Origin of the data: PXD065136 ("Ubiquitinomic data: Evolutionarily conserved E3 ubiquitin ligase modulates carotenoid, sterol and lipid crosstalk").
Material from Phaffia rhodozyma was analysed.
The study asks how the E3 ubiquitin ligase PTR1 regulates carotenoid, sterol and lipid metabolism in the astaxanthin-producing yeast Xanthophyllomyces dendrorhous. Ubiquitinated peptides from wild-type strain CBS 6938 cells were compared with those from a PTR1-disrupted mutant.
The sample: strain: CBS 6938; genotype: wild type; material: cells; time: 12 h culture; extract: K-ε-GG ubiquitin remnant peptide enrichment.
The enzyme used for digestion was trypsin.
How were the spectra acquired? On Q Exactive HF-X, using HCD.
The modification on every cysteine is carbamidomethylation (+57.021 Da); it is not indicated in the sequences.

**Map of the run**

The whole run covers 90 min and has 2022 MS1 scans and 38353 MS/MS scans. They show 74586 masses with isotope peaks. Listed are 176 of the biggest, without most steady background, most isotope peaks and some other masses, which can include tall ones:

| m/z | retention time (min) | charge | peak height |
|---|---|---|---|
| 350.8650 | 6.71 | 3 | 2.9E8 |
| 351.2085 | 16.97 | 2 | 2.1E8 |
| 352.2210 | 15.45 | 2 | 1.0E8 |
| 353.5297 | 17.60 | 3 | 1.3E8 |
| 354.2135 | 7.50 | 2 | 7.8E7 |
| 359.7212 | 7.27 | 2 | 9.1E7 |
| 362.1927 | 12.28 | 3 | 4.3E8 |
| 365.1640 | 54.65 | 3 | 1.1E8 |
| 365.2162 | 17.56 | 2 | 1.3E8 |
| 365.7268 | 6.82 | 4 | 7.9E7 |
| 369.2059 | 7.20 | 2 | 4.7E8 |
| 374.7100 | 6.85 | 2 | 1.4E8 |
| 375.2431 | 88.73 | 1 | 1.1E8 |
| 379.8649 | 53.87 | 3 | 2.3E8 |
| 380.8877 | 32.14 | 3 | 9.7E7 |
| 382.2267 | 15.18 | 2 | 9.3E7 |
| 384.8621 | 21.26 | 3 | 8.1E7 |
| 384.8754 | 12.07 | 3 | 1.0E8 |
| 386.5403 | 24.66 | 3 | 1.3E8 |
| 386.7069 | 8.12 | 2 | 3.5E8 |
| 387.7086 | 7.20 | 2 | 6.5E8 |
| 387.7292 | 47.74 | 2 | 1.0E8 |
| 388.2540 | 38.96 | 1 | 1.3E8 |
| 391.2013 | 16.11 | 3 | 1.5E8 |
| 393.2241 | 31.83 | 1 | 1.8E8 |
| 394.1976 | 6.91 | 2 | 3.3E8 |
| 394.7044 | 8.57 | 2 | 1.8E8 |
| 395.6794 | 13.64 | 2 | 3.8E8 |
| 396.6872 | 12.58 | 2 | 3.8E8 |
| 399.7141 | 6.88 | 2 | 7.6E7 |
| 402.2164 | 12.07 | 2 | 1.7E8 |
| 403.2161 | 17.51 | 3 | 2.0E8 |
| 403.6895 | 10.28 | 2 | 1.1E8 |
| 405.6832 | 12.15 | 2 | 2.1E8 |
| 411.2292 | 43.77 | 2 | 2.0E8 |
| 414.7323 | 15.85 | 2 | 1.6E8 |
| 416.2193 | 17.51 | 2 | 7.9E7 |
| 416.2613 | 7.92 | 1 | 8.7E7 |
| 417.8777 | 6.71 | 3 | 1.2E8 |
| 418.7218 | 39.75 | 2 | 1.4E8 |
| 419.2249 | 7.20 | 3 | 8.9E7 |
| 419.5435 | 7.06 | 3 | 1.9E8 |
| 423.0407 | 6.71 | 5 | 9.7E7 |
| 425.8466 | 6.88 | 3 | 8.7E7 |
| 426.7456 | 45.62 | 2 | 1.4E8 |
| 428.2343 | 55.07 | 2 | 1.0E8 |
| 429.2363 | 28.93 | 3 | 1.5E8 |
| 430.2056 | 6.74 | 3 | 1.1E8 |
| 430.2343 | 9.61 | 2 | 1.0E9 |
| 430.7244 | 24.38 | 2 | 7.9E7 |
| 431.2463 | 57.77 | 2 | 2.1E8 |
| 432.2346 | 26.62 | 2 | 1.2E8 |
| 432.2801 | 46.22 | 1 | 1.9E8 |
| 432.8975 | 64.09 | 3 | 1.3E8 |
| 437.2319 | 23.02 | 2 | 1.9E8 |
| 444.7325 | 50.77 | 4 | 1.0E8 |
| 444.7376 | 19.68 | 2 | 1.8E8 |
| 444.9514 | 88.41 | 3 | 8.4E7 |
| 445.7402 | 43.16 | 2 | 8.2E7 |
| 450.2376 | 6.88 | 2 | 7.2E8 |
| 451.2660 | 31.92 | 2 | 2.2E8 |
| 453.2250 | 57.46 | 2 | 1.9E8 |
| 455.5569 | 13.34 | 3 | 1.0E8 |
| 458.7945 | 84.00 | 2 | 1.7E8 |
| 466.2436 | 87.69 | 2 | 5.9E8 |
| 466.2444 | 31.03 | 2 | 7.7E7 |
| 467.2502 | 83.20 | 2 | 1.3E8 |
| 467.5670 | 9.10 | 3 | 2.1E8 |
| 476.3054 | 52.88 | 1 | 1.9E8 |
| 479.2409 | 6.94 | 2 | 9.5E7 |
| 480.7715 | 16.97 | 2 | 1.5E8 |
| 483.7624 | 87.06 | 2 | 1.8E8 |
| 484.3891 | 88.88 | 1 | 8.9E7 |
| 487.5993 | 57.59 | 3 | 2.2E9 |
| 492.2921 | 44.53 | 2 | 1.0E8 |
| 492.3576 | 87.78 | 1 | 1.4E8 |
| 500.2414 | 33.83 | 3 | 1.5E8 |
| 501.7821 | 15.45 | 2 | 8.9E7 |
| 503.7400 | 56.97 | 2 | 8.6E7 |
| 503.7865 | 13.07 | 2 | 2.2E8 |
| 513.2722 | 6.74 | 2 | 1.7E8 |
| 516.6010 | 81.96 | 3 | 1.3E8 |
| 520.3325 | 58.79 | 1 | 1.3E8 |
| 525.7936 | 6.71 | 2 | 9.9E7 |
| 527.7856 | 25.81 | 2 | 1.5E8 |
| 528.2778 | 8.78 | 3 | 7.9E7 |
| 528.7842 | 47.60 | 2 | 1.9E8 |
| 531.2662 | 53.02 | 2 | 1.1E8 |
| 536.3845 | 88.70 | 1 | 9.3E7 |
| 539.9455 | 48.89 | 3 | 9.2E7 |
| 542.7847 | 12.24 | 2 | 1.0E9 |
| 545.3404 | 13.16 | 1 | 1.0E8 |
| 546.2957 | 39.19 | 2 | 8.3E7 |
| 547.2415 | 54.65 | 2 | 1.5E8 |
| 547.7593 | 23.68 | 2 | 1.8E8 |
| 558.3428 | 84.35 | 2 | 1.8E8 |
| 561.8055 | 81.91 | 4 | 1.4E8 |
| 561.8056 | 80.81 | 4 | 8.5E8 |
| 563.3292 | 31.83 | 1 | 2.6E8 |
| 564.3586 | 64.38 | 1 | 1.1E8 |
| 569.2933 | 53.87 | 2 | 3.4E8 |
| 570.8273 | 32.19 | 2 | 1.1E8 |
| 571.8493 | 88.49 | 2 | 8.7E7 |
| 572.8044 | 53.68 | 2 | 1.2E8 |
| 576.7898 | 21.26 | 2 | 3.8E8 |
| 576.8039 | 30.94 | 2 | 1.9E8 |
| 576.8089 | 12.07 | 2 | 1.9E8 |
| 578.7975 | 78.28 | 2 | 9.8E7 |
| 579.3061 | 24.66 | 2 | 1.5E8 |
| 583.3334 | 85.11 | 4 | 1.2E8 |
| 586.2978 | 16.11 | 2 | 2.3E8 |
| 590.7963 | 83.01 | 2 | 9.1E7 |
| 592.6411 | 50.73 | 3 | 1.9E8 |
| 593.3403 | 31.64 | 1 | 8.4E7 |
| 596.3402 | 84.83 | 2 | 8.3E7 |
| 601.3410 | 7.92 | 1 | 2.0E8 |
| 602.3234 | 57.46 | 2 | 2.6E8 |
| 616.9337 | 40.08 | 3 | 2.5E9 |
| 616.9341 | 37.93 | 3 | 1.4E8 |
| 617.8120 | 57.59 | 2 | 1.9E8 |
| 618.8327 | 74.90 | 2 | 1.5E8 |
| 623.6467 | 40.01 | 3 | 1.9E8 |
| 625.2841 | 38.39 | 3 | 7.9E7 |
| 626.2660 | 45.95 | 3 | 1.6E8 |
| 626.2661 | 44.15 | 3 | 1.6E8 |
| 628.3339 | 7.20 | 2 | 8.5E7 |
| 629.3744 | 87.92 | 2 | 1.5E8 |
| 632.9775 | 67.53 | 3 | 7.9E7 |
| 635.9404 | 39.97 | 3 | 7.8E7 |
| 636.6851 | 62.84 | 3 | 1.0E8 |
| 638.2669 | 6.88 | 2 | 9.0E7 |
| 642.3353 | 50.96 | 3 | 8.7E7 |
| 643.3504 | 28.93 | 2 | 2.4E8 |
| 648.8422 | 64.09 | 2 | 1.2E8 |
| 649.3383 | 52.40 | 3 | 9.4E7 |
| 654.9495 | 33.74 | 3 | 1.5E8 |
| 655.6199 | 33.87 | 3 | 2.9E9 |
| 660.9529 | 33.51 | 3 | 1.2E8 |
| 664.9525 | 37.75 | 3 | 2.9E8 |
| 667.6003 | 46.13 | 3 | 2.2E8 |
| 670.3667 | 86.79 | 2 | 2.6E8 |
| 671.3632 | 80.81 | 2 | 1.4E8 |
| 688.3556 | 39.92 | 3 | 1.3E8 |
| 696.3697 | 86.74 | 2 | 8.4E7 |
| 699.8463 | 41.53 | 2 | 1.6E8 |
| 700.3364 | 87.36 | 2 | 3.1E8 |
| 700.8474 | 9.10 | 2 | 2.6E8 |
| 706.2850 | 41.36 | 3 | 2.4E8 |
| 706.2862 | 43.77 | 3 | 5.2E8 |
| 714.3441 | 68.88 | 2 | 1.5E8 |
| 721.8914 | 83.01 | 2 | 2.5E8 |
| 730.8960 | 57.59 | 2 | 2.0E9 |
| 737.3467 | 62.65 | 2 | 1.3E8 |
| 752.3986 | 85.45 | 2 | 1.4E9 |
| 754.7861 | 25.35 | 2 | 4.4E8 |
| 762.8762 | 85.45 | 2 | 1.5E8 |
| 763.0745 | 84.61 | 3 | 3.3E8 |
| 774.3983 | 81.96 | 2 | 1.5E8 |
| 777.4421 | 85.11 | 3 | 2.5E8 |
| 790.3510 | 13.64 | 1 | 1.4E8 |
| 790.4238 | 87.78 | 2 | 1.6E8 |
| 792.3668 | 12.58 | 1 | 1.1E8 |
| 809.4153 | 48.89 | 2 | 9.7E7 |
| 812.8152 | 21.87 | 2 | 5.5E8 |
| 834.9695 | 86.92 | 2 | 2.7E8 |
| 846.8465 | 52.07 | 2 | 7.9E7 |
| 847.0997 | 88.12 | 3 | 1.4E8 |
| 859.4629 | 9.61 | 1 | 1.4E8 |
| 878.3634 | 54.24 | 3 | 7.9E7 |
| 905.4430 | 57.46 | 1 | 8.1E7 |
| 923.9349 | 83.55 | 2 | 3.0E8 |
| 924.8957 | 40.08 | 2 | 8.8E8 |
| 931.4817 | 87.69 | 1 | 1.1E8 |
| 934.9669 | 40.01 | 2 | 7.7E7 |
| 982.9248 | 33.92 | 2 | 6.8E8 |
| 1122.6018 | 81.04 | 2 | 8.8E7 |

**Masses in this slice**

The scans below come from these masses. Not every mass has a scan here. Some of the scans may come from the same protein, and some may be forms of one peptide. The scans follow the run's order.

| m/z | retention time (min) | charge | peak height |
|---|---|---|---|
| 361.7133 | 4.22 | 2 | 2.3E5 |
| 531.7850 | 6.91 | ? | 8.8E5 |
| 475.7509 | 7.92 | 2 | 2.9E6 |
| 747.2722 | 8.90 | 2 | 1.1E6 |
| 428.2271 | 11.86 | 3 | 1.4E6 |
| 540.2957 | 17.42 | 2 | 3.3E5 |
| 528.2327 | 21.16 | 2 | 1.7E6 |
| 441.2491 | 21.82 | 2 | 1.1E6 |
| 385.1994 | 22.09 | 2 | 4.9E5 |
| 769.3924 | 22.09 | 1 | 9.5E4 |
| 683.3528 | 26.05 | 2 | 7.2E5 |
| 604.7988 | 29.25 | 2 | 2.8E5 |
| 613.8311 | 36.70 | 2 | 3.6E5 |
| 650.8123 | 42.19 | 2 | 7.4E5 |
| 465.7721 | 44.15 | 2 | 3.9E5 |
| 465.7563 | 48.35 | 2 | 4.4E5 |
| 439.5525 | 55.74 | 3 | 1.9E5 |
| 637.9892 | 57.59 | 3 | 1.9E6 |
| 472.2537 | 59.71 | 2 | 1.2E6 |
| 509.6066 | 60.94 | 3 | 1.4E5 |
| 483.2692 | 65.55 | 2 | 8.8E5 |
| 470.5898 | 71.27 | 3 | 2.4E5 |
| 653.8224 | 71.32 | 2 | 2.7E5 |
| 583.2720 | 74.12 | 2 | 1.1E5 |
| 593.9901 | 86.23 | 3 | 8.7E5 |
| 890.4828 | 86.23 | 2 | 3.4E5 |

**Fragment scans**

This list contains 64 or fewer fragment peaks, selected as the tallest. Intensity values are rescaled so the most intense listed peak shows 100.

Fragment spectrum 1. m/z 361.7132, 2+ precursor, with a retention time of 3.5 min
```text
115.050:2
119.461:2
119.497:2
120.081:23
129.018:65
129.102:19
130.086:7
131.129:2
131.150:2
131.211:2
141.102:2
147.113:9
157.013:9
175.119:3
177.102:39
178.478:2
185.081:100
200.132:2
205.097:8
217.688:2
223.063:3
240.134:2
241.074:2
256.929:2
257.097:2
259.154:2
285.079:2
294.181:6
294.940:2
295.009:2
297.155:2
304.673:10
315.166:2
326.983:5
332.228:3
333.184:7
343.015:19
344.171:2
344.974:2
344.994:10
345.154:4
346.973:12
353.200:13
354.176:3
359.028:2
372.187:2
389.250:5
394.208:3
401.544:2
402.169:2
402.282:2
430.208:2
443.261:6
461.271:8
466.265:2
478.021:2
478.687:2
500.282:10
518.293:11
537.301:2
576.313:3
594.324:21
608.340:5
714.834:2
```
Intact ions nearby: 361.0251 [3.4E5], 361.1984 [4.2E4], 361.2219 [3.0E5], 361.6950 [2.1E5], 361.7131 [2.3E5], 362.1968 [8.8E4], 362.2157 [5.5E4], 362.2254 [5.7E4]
Plausible peptides:
- KGAATFK 99%
Labelled peaks: Imm-F 120.08; y1-H2O 129.10; y1-NH3 130.09; y1 147.11; b3-NH3 240.13; y2 294.18; precursor-NH3++ 353.20; y4 466.27; y5 537.30; b6 576.31; y6 594.32

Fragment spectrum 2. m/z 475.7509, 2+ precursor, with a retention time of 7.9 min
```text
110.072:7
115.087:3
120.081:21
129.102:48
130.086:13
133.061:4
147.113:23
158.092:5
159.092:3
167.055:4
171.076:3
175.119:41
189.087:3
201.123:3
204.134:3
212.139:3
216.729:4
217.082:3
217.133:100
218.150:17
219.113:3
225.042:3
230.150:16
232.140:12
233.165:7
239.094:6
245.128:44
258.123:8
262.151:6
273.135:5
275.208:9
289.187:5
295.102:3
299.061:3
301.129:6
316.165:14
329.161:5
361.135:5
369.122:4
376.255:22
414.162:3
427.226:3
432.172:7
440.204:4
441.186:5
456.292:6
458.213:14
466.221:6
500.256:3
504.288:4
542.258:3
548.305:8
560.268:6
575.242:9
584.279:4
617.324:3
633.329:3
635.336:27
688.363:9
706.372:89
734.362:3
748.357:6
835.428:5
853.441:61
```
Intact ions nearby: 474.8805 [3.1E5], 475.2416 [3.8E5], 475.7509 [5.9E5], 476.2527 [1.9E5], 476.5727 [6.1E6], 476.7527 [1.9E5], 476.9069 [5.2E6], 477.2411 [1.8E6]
Plausible peptides:
- PFASGDTKK 99%
Labelled peaks: Imm-F 120.08; y1-H2O 129.10; y1-NH3 130.09; y1 147.11; int(DT-CO) 189.09; int(TK-H2O) 212.14; int(DT) 217.08; a2 217.13; int(FA) 219.11; int(TK) 230.15; b2 245.13; y2 275.21; b3 316.17; int(SGDT) 361.14; y3 376.26; y8++ 427.23; y5 548.31; b6 575.24; y6-H2O 617.32; y6 635.34; y7-H2O 688.36; y7 706.37; y8-H2O 835.43; y8 853.44

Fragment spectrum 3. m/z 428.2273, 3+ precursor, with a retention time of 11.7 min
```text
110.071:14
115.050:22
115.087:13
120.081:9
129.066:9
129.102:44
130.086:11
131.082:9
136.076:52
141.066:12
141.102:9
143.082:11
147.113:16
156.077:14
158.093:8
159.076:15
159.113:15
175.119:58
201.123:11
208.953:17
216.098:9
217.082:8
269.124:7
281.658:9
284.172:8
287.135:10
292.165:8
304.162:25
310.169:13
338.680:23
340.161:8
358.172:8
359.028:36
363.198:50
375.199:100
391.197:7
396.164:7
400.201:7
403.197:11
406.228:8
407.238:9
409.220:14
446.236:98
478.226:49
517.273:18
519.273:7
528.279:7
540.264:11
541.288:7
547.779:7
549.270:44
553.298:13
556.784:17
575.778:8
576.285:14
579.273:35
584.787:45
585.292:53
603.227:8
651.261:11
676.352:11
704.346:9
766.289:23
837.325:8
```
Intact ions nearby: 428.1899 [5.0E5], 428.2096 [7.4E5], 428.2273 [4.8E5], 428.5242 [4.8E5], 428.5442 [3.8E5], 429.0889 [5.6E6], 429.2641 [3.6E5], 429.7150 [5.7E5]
Plausible peptides: unknown

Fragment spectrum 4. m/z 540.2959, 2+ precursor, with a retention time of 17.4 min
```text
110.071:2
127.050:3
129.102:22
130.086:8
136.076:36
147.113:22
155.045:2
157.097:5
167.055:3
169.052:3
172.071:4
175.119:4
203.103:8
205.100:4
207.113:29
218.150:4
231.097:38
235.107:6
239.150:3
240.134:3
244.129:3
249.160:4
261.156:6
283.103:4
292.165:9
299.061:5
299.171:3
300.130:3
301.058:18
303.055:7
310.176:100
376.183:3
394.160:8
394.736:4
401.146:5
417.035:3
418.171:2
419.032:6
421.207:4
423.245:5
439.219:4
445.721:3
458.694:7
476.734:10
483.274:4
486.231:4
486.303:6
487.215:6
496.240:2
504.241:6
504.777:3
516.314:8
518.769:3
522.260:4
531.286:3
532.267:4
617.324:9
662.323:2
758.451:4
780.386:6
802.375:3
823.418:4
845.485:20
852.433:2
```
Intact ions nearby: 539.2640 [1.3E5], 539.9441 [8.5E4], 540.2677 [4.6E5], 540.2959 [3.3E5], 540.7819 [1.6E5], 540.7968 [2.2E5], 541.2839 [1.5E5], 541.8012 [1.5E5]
Plausible peptides:
- AYSK[+114.0429]ANLAK 99%
Labelled peaks: y1-H2O 129.10; y1-NH3 130.09; Imm-Y 136.08; y1 147.11; a2 207.11; y2 218.15; b2 235.11; int(ANL) 299.17; y7++ 423.25; y8++ 504.78; y5 516.31; precursor-H2O++ 531.29; y6 758.45; y7 845.49

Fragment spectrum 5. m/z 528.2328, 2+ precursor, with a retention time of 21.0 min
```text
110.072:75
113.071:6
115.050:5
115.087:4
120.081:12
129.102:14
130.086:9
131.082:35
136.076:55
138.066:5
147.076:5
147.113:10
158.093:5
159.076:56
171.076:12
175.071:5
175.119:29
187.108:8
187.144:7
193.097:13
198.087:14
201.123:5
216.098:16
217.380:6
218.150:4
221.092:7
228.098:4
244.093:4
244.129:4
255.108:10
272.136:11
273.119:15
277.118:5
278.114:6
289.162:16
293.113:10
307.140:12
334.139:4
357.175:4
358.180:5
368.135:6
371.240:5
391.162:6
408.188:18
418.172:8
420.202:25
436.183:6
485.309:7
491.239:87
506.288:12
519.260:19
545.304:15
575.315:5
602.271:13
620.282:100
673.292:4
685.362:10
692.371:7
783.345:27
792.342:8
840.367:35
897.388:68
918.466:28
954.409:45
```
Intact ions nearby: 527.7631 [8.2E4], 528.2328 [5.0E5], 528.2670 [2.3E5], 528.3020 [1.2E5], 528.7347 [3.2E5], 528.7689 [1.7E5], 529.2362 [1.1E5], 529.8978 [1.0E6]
Plausible peptides:
- TGGGYEAMNR 99%
Labelled peaks: int(GG) 115.05; a2 131.08; Imm-Y 136.08; y1-NH3 158.09; b2 159.08; y1 175.12; int(GY-CO) 193.10; b3-H2O 198.09; b3 216.10; int(GY) 221.09; b4-H2O 255.11; y2-NH3 272.14; b4 273.12; int(GGY) 278.11; y2 289.16; int(YE) 293.11; a5 408.19; b5-H2O 418.17; y3 420.20; b5 436.18; y4 491.24; y5-H2O 602.27; y5 620.28; y6 783.35; y7 840.37; y8 897.39; y9 954.41

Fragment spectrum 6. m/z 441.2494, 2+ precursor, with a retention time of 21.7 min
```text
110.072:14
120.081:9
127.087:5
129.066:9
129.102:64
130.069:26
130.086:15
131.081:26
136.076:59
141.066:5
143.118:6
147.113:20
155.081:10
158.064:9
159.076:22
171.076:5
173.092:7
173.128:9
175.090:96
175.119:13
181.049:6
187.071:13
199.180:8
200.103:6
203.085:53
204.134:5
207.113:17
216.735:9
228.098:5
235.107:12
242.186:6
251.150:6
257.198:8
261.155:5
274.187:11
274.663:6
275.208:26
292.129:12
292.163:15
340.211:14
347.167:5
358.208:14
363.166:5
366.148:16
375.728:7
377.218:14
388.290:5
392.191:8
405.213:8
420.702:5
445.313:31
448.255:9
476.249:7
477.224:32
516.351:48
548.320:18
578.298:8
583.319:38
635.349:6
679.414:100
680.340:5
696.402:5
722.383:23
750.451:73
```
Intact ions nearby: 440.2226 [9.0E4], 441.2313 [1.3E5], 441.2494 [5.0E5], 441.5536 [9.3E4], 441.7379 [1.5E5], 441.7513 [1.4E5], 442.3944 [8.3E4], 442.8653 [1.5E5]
Plausible peptides:
- MAYAGLKK 99%
Labelled peaks: int(AG) 129.07; y1-H2O 129.10; y1-NH3 130.09; Imm-Y 136.08; y1 147.11; a2 175.09; b2 203.09; int(AY-CO) 207.11; int(AY) 235.11; int(LK) 242.19; y2-H2O 257.20; y2 275.21; int(YAG) 292.13; y6++ 340.21; int(AYAG) 363.17; b3 366.15; y7++ 375.73; y3 388.29; int(YAGL) 405.21; y4 445.31; y5 516.35; y6 679.41; y7 750.45

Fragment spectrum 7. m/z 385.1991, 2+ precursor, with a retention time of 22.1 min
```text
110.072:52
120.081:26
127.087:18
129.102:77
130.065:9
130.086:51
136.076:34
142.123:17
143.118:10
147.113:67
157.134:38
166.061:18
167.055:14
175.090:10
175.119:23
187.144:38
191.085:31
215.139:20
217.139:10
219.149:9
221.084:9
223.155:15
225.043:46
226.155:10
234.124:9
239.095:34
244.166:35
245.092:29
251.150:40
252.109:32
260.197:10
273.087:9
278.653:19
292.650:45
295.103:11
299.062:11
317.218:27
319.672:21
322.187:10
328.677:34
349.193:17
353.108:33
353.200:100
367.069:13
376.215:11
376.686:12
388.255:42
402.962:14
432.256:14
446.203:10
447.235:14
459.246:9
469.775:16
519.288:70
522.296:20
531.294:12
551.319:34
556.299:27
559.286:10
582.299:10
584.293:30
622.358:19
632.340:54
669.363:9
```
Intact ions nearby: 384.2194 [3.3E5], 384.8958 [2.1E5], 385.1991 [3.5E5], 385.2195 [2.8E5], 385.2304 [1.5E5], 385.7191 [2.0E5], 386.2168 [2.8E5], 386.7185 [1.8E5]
Plausible peptides:
- M[+15.9949]AYAGLK 99%
Labelled peaks: y1-H2O 129.10; y1-NH3 130.09; Imm-Y 136.08; y1 147.11; a2 191.09; y2 260.20; y3 317.22; precursor-CH4SO++ 353.20; precursor-NH3++ 376.69; y4 388.26; b5-CH4SO 446.20; y5 551.32; b6-CH4SO 559.29; y6 622.36

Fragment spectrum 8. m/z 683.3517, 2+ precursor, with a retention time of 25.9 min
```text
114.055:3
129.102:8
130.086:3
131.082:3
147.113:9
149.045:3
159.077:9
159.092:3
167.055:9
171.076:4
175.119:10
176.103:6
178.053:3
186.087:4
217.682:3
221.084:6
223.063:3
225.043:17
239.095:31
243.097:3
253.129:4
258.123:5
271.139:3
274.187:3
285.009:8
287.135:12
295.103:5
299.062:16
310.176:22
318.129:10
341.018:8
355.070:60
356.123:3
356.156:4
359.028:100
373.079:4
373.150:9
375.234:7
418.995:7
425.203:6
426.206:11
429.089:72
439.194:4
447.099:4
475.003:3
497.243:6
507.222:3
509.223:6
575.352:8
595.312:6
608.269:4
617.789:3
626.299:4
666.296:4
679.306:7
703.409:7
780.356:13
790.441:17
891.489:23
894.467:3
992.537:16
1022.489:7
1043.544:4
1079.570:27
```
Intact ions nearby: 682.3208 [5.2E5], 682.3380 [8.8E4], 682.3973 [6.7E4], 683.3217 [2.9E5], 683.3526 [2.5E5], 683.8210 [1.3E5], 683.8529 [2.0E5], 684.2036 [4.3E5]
Plausible peptides:
- TGQSTTSQSLTVR 99%
Labelled peaks: a2 131.08; b2 159.08; y1 175.12; y2 274.19; b3 287.14; b4-H2O 356.16; y3 375.23; y5 575.35; y11-H2O++ 595.31; y6 703.41; y7 790.44; y8 891.49; y9 992.54; y10 1079.57

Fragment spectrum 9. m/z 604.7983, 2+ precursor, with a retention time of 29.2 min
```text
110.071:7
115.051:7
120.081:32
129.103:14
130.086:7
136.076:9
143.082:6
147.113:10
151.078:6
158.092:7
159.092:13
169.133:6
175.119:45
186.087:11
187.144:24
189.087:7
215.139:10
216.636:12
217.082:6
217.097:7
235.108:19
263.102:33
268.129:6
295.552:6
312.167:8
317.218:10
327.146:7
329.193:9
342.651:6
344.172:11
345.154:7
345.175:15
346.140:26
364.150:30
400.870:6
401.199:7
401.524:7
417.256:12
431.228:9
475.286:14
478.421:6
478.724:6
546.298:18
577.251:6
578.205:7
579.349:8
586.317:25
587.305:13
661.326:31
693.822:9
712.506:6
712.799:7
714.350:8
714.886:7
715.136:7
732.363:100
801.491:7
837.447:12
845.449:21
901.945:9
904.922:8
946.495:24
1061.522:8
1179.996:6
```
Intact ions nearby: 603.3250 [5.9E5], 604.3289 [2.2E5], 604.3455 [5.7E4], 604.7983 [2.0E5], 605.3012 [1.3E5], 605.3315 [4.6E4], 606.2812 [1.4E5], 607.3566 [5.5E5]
Plausible peptides:
- FDTIADEK[+114.0429]R 99%
Labelled peaks: Imm-F 120.08; y1-NH3 158.09; y1 175.12; int(TI-CO) 187.14; int(DT-CO) 189.09; int(TI) 215.14; int(DT) 217.08; a2 235.11; b2 263.10; b3-H2O 346.14; b3 364.15; y2 417.26; y3 546.30; y4 661.33; y5-H2O 714.35; y5 732.36; y6 845.45; y7 946.50; y8 1061.52

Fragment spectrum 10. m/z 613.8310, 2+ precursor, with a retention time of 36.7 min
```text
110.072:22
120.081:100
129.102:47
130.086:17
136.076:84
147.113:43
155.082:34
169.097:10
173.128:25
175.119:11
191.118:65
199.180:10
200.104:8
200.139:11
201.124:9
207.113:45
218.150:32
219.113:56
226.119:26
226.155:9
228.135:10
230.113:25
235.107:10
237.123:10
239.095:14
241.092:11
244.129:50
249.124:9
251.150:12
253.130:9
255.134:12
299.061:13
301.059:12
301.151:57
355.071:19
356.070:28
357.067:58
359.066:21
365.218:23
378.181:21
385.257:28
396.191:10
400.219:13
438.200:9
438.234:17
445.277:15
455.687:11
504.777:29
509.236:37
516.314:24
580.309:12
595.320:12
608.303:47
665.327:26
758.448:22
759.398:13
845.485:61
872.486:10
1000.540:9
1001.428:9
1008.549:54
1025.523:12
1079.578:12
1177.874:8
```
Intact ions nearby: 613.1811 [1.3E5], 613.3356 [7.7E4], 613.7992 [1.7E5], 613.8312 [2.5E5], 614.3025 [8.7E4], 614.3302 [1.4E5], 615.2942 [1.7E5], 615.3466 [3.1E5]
Compared with scan 4, this peptide measures about 147.07 Da heavier. Recurring here: scan 4's y1, y2, y5, y6, y7 and y8++.
Plausible peptides:
- FAYSK[+114.0429]ANLAK 99%
Labelled peaks: Imm-F 120.08; y1-H2O 129.10; y1-NH3 130.09; Imm-Y 136.08; y1 147.11; a2 191.12; y2-H2O 200.14; y2-NH3 201.12; y2 218.15; b2 219.11; y4 445.28; y8++ 504.78; y5 516.31; y6 758.45; y7 845.49; y8 1008.55; y9 1079.58

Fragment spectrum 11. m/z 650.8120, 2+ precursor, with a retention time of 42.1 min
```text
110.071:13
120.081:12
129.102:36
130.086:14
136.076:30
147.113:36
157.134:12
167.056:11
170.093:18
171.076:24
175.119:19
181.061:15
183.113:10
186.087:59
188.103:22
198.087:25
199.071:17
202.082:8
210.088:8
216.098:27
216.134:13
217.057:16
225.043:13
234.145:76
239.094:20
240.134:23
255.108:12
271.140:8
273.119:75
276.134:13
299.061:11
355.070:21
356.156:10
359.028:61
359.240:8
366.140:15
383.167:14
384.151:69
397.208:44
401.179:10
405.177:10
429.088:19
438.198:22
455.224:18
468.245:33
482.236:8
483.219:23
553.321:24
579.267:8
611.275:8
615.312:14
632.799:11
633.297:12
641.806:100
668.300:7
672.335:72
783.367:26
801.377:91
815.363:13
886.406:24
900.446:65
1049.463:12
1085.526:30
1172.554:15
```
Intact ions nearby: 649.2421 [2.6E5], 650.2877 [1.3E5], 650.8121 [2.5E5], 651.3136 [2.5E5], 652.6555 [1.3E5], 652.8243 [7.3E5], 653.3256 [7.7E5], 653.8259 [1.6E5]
Plausible peptides:
- QSGQVEGFAYSK 99%
Labelled peaks: Imm-F 120.08; y1-H2O 129.10; y1-NH3 130.09; Imm-Y 136.08; y1 147.11; int(GQ) 186.09; a2 188.10; b2-H2O 198.09; b2-NH3 199.07; b2 216.10; y2-H2O 216.13; y2 234.15; b3-H2O 255.11; b3 273.12; int(GFA) 276.13; b4-H2O 383.17; b4-NH3 384.15; y3 397.21; b4 401.18; int(EGFA) 405.18; y4 468.25; b5-H2O 482.24; b5-NH3 483.22; b6-H2O 611.28; y5 615.31; precursor-H2O++ 641.81; b7-H2O 668.30; y6 672.34; y7-H2O 783.37; y7 801.38; b8-H2O 815.36; b9-H2O 886.41; y8 900.45; b10-H2O 1049.46; y10 1085.53; y11 1172.55

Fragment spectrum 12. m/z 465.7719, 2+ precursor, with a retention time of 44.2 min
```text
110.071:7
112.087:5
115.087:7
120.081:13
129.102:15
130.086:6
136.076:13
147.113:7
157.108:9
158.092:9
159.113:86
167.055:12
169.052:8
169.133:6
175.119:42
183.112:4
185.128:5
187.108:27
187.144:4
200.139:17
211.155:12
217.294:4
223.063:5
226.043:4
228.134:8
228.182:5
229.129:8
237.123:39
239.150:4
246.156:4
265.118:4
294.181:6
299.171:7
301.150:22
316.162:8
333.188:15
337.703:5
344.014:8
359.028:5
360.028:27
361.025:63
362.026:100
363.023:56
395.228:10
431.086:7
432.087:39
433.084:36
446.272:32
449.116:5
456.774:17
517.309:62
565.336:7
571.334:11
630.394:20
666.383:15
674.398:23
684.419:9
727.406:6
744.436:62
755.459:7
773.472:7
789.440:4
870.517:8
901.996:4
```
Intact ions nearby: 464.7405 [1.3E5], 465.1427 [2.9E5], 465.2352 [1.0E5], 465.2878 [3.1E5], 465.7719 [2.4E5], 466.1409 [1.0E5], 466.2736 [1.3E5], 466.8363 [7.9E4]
Plausible peptides:
- SVNLAISAR 99%
Labelled peaks: Imm-R-NH3 112.09; y1-H2O 157.11; y1-NH3 158.09; a2 159.11; y1 175.12; b2 187.11; y2-NH3 229.13; y2 246.16; int(NLA) 299.17; b3 301.15; y3-NH3 316.16; y3 333.19; y4 446.27; y5 517.31; y6 630.39; y7-NH3 727.41; y7 744.44

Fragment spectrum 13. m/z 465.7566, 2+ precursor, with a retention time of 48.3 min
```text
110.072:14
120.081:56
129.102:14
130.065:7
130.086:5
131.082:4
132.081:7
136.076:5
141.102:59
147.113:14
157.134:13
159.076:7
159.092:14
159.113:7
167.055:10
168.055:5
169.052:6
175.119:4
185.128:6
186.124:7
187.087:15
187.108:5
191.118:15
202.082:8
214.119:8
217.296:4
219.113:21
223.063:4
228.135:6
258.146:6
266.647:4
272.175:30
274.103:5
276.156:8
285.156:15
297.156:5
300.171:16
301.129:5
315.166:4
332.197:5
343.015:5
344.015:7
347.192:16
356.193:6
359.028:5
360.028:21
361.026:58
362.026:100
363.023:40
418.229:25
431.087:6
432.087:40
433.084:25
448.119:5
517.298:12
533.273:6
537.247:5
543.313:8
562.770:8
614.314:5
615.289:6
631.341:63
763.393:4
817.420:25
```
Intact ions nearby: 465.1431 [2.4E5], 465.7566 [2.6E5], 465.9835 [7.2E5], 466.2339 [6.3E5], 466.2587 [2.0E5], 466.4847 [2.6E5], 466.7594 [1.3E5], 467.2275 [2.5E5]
Plausible peptides:
- LWNVAAEK 99%
Labelled peaks: y1-H2O 129.10; y1-NH3 130.09; y1 147.11; Imm-W 159.09; y2-H2O 258.15; a2 272.18; y2 276.16; int(NVA) 285.16; b2 300.17; y3 347.19; int(NVAA) 356.19; y4 418.23; y5 517.30; y6-NH3 614.31; y6 631.34; y7 817.42

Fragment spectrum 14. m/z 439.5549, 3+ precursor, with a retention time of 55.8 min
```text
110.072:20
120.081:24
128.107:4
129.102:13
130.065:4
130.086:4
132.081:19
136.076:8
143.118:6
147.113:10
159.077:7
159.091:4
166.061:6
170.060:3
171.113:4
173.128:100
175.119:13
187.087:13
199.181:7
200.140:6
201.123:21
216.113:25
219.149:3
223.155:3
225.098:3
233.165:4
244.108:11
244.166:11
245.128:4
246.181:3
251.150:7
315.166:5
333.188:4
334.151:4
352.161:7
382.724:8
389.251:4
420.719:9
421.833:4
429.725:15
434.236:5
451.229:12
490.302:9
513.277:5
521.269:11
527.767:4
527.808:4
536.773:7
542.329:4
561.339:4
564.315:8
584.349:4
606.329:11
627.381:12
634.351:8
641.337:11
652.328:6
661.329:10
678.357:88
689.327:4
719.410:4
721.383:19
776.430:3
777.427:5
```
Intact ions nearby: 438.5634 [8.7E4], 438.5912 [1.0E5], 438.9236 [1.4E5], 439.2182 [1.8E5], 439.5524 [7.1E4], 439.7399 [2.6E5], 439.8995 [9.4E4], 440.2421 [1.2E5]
Plausible peptides:
- GWDVHSLSTSAR selected as M+1 90%
Labelled peaks: Imm-H 110.07; Imm-W 159.09; y1 175.12; a2 216.11; b2 244.11; y3 333.19; int(DVH) 352.16; y8-H2O++ 420.72; y8++ 429.73; y4 434.24; y5 521.27; y10-H2O++ 527.77; y10++ 536.77; y6 634.35; y7 721.38

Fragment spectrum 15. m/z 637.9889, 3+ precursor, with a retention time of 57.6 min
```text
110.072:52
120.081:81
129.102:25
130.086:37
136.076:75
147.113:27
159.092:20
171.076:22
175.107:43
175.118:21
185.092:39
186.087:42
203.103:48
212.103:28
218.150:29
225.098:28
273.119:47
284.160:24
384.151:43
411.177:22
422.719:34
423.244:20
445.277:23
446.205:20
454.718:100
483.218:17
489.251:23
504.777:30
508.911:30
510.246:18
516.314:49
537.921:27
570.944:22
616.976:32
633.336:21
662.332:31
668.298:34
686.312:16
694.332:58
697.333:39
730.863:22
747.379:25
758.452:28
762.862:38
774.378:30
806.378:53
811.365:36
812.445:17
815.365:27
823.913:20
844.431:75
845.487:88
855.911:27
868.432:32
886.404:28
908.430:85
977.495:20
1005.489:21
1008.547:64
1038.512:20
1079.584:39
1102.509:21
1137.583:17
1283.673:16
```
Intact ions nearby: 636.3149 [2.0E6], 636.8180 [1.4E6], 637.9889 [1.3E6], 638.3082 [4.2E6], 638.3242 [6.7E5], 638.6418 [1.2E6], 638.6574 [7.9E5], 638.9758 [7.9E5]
Relative to scan 10, the neutral mass is about 685.30 Da heavier. The peaks in common include scan 10's y2, y4, y5, y6, y7, y8, y8++ and y9.
Plausible peptides:
- QSGQVEGFAYSK[+114.0429]ANLAK 99%
Labelled peaks: Imm-F 120.08; y1-H2O 129.10; y1-NH3 130.09; Imm-Y 136.08; y1 147.11; y2 218.15; b3 273.12; b4-NH3 384.15; y7++ 423.24; y4 445.28; b5-NH3 483.22; y8++ 504.78; y5 516.31; y11-H2O++ 633.34; b7-H2O 668.30; b7 686.31; y6 758.45; b8-H2O 815.37; y7 845.49; b9-H2O 886.40; y8 1008.55; y9 1079.58; y11 1283.67
Further peaks fit a co-eluting peptide: TTVSHWVGHPNFEM[+15.9949]VR, charge 3, m/z 638.31; its peaks: y1 175.12; b2 203.10; y5 697.33; b8 868.43; y7 908.43; b9 1005.49; y9 1102.51

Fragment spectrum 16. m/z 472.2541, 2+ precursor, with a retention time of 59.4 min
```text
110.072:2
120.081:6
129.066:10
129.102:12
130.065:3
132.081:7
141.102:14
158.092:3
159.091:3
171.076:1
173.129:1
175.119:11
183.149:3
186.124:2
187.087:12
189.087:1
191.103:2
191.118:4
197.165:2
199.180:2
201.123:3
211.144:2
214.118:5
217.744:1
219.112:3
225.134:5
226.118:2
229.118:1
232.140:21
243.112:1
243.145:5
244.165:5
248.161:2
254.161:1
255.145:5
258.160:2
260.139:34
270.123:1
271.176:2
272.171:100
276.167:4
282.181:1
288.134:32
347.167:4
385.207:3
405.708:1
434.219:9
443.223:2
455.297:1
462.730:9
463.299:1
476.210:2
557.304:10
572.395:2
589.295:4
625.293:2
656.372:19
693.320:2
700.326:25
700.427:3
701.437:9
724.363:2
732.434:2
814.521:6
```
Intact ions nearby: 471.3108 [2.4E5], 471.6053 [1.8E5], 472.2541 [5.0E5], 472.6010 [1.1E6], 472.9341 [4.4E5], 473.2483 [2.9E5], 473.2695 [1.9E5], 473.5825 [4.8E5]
Plausible peptides:
- TWVGLDPR 70%
Labelled peaks: y1-NH3 158.09; Imm-W 159.09; y1 175.12; int(LD-CO) 201.12; int(LD) 229.12; y2-H2O 254.16; y2-NH3 255.15; a2 260.14; b2-H2O 270.12; y2 272.17; b2 288.13; int(VGLD) 385.21; b5 557.30; y6 656.37

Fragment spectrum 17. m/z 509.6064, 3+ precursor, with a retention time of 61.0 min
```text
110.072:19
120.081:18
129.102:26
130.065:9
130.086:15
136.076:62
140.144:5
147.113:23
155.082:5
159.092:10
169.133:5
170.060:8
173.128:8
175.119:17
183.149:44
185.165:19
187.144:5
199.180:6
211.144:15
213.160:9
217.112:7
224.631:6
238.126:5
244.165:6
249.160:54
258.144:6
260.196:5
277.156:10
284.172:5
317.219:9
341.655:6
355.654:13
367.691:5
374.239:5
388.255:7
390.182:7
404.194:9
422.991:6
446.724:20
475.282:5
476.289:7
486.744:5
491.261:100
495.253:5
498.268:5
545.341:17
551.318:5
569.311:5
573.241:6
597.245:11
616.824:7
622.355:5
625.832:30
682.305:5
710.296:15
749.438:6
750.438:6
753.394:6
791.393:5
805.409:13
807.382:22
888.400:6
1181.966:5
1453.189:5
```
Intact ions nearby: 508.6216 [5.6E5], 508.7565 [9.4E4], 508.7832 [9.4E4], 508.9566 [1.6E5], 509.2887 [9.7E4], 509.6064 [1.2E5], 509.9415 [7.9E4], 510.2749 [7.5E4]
Compared with scan 7, the neutral mass is about 757.41 Da heavier. Shared peaks include that scan's y1, y2, y3, y4, y5 and y6.
Plausible peptides:
- YIPGTK[+114.0429]MAYAGLK 99%
Labelled peaks: y1-H2O 129.10; y1-NH3 130.09; Imm-Y 136.08; y1 147.11; a2 249.16; y2 260.20; b2 277.16; y3 317.22; y4 388.26; y8++ 498.27; y5 551.32; y11-H2O++ 616.82; y6 622.36; y11++ 625.83; y7 753.39

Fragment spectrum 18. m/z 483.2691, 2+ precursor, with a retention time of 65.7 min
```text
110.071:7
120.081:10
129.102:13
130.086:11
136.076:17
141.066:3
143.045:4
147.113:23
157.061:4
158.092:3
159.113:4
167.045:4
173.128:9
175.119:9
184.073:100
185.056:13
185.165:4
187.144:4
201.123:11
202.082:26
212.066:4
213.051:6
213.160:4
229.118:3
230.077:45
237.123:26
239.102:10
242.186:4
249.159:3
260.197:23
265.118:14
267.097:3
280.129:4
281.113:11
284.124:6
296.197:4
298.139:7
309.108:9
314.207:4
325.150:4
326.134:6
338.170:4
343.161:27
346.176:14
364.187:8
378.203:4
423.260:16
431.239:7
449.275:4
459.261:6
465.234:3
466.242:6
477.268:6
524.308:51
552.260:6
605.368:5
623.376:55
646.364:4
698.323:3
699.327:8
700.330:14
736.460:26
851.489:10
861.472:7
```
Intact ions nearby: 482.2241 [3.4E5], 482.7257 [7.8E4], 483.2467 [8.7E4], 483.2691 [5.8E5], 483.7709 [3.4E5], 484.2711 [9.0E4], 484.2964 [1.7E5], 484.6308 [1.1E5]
Plausible peptides:
- NDLVTYLK 99%
Labelled peaks: y1-H2O 129.10; y1-NH3 130.09; Imm-Y 136.08; y1 147.11; int(VT-CO) 173.13; int(LV-CO) 185.17; int(VT) 201.12; a2 202.08; b2-H2O 212.07; b2-NH3 213.05; int(LV) 213.16; int(DL) 229.12; b2 230.08; int(TY-CO) 237.12; y2-H2O 242.19; y2 260.20; int(TY) 265.12; int(LVT-H2O) 296.20; int(LVT) 314.21; b3-H2O 325.15; b3-NH3 326.13; b3 343.16; int(VTY-H2O) 346.18; int(VTY) 364.19; int(TYL) 378.20; y3 423.26; int(LVTY) 477.27; y4 524.31; y5-H2O 605.37; y5 623.38; y6 736.46; y7 851.49

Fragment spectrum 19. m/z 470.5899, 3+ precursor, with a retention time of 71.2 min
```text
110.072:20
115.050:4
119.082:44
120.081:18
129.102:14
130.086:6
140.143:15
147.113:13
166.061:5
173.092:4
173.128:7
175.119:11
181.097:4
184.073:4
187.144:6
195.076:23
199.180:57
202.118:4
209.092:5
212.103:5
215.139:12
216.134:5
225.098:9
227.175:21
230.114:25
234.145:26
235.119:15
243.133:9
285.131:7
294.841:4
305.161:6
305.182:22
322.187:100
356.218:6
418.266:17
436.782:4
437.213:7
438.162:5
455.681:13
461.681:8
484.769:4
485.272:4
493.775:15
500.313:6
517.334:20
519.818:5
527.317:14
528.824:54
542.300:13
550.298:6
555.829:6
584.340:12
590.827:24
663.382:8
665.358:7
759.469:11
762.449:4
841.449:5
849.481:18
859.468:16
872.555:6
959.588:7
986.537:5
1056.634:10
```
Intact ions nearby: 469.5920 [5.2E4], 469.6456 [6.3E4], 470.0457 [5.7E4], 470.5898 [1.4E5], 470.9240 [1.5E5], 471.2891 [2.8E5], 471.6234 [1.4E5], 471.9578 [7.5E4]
Plausible peptides:
- TQPPHSVLLDFR 99%
Labelled peaks: Imm-H 110.07; Imm-F 120.08; y1 175.12; a2 202.12; b2-H2O 212.10; b2 230.11; y2-NH3 305.16; y2 322.19; y3 437.21; y8-H2O++ 484.77; y8-H2O++ iso1 485.27; y8++ 493.78; y9++ 542.30; y4 550.30; y10++ 590.83; y5 663.38; y6 762.45; y7 849.48; y8 986.54

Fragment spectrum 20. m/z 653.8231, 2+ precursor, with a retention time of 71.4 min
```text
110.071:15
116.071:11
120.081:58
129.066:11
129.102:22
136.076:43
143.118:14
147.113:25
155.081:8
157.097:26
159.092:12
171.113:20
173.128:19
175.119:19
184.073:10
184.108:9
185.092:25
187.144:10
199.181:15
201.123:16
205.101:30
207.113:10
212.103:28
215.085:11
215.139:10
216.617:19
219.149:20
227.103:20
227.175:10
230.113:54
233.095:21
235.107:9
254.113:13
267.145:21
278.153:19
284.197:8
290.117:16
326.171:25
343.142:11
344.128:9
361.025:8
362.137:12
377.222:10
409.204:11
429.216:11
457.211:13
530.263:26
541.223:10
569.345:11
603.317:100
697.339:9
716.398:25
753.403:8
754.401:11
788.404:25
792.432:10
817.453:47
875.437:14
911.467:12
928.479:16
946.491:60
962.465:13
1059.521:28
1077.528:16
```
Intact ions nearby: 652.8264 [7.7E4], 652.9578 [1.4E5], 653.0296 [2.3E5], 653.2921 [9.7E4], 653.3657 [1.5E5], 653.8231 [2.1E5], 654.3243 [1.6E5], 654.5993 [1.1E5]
Plausible peptides:
- GATMETLPEVMK 99%
Labelled peaks: b2 129.07; y1-H2O 129.10; y1 147.11; b3-H2O 212.10; b3 230.11; y2 278.15; int(PEV) 326.17; b4-H2O 343.14; int(TME-H2O) 344.13; int(TME) 362.14; y3 377.22; int(PEVM) 457.21; y9-H2O++ 530.26; y5 603.32; y6 716.40; y7 817.45; y8-H2O 928.48; y8 946.49; y9-H2O 1059.52; y9 1077.53

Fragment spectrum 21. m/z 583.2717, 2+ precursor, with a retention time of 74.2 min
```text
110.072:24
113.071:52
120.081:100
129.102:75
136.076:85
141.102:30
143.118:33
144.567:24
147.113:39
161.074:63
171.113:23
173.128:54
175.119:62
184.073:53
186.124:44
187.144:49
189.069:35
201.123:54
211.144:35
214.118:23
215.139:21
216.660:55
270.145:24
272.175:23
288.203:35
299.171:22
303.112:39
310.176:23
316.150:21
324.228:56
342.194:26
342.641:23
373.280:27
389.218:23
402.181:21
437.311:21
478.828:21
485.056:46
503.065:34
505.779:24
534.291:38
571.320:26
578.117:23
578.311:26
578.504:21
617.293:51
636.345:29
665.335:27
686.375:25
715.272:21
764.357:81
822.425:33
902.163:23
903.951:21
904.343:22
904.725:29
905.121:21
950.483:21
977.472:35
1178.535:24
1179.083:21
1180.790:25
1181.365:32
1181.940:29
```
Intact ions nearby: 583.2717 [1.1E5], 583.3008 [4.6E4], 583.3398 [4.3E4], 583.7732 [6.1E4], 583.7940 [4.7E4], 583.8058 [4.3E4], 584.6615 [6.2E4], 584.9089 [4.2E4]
Plausible peptides:
- GMNVFSGYYK 99%
Labelled peaks: Imm-F 120.08; y1-H2O 129.10; Imm-Y 136.08; y1 147.11; a2 161.07; b2 189.07; b3 303.11; y2 310.18; b4 402.18; y5 617.29; y6 764.36; y8 977.47

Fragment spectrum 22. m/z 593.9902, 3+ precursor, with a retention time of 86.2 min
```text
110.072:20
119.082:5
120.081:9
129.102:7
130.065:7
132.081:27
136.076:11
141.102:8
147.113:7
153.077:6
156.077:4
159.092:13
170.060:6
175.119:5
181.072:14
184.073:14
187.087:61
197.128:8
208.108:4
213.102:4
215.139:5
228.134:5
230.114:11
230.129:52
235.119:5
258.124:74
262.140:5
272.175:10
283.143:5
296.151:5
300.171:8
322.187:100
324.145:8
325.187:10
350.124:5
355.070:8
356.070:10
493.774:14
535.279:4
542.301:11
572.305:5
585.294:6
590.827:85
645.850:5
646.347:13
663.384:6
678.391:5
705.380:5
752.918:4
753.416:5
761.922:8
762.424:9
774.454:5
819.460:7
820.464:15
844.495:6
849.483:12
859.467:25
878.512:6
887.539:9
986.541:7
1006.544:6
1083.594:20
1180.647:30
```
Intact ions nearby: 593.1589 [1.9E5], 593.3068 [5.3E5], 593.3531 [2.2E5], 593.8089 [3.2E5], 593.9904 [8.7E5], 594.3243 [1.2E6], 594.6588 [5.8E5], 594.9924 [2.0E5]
Against scan 19, this peptide measures about 370.20 Da heavier. The peaks in common include that scan's y1, y2, y5, y7, y8, y8++, y9++ and y10++.
Plausible peptides:
- AWLTQPPHSVLLDFR 99%
Labelled peaks: Imm-H 110.07; Imm-F 120.08; Imm-W 159.09; y1 175.12; int(LT-H2O) 197.13; int(LT) 215.14; int(TQ) 230.11; a2 230.13; int(PH) 235.12; b2 258.12; int(WL-CO) 272.18; int(WL) 300.17; y2 322.19; y8++ 493.77; y9++ 542.30; y10++ 590.83; y11-H2O++ 645.85; y5 663.38; y12++ 705.38; y13-H2O++ 752.92; y13-NH3++ 753.42; y13++ 761.92; y13++ iso1 762.42; y7 849.48; y8 986.54; y9 1083.59; y10 1180.65

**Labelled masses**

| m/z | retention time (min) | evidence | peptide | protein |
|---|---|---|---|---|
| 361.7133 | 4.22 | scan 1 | KGAATFK | CYC1 |
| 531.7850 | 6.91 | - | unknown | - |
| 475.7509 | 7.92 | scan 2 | PFASGDTKK | CYC1 |
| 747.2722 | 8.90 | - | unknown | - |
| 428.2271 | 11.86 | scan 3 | unknown | - |
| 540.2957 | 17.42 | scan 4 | AYSK[+114.0429]ANLAK | CYC1 |
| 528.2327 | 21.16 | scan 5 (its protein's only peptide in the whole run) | TGGGYEAMNR | Predicted oxidoreductase (A0A0F7SIY2) (rests on one peptide) |
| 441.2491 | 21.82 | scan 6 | MAYAGLKK | CYC1 |
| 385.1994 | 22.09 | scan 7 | M[+15.9949]AYAGLK | CYC1 |
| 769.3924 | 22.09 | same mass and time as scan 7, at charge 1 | M[+15.9949]AYAGLK | CYC1 |
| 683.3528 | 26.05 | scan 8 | TGQSTTSQSLTVR | Diphthamide biosynthesis protein (A0A0F7SIK9) |
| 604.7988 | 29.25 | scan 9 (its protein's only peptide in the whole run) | FDTIADEK[+114.0429]R | Calcium-transporting atpase 3 (A0A0F7SG58) (rests on one peptide) |
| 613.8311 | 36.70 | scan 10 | FAYSK[+114.0429]ANLAK | CYC1 |
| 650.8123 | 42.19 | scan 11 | QSGQVEGFAYSK | CYC1 |
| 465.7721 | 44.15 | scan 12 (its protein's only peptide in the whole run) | SVNLAISAR | BNA4 (rests on one peptide) |
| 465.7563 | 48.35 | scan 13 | LWNVAAEK | Threonine aldolase (A0A0F7STW1) |
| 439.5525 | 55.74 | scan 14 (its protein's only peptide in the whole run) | GWDVHSLSTSAR selected as M+1 | Predicted oxidoreductase (A0A0F7SIY2) (rests on one peptide) |
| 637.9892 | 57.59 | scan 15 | QSGQVEGFAYSK[+114.0429]ANLAK | CYC1 |
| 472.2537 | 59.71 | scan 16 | TWVGLDPR (uncertain) | Diphthamide biosynthesis protein (A0A0F7SIK9), if the peptide is right |
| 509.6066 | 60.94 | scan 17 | YIPGTK[+114.0429]MAYAGLK | CYC1 |
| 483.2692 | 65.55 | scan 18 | NDLVTYLK | CYC1 |
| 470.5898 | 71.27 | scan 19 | TQPPHSVLLDFR | Threonine aldolase (A0A0F7STW1) |
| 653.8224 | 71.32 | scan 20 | GATMETLPEVMK | Threonine aldolase (A0A0F7STW1) |
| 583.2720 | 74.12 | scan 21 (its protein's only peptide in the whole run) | GMNVFSGYYK | Long-chain acyl-CoA synthetases (AMP-forming) (A0A0F7SMZ3) (rests on one peptide) |
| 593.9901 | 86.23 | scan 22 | AWLTQPPHSVLLDFR | Threonine aldolase (A0A0F7STW1) |
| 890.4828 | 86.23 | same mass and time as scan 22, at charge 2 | AWLTQPPHSVLLDFR | Threonine aldolase (A0A0F7STW1) |

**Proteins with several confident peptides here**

- Scans 1, 2, 4, 6, 7, 10, 11, 15, 17 and 18: 10 peptides of Cytochrome c (CYC1, A0A0F7SK75, Phaffia rhodozyma). These scans cover residues 2-16, 44-60, 79-92 and 97-104 of its 108 residues.
- Scans 5 and 14: 2 peptides of Predicted oxidoreductase (A0A0F7SIY2, Phaffia rhodozyma). These scans cover residues 27-38 and 125-134 of its 320 residues.
- Scans 13, 19, 20 and 22: 4 peptides of Threonine aldolase (A0A0F7STW1, Phaffia rhodozyma). These scans cover residues 92-106 and 197-216 of its 404 residues.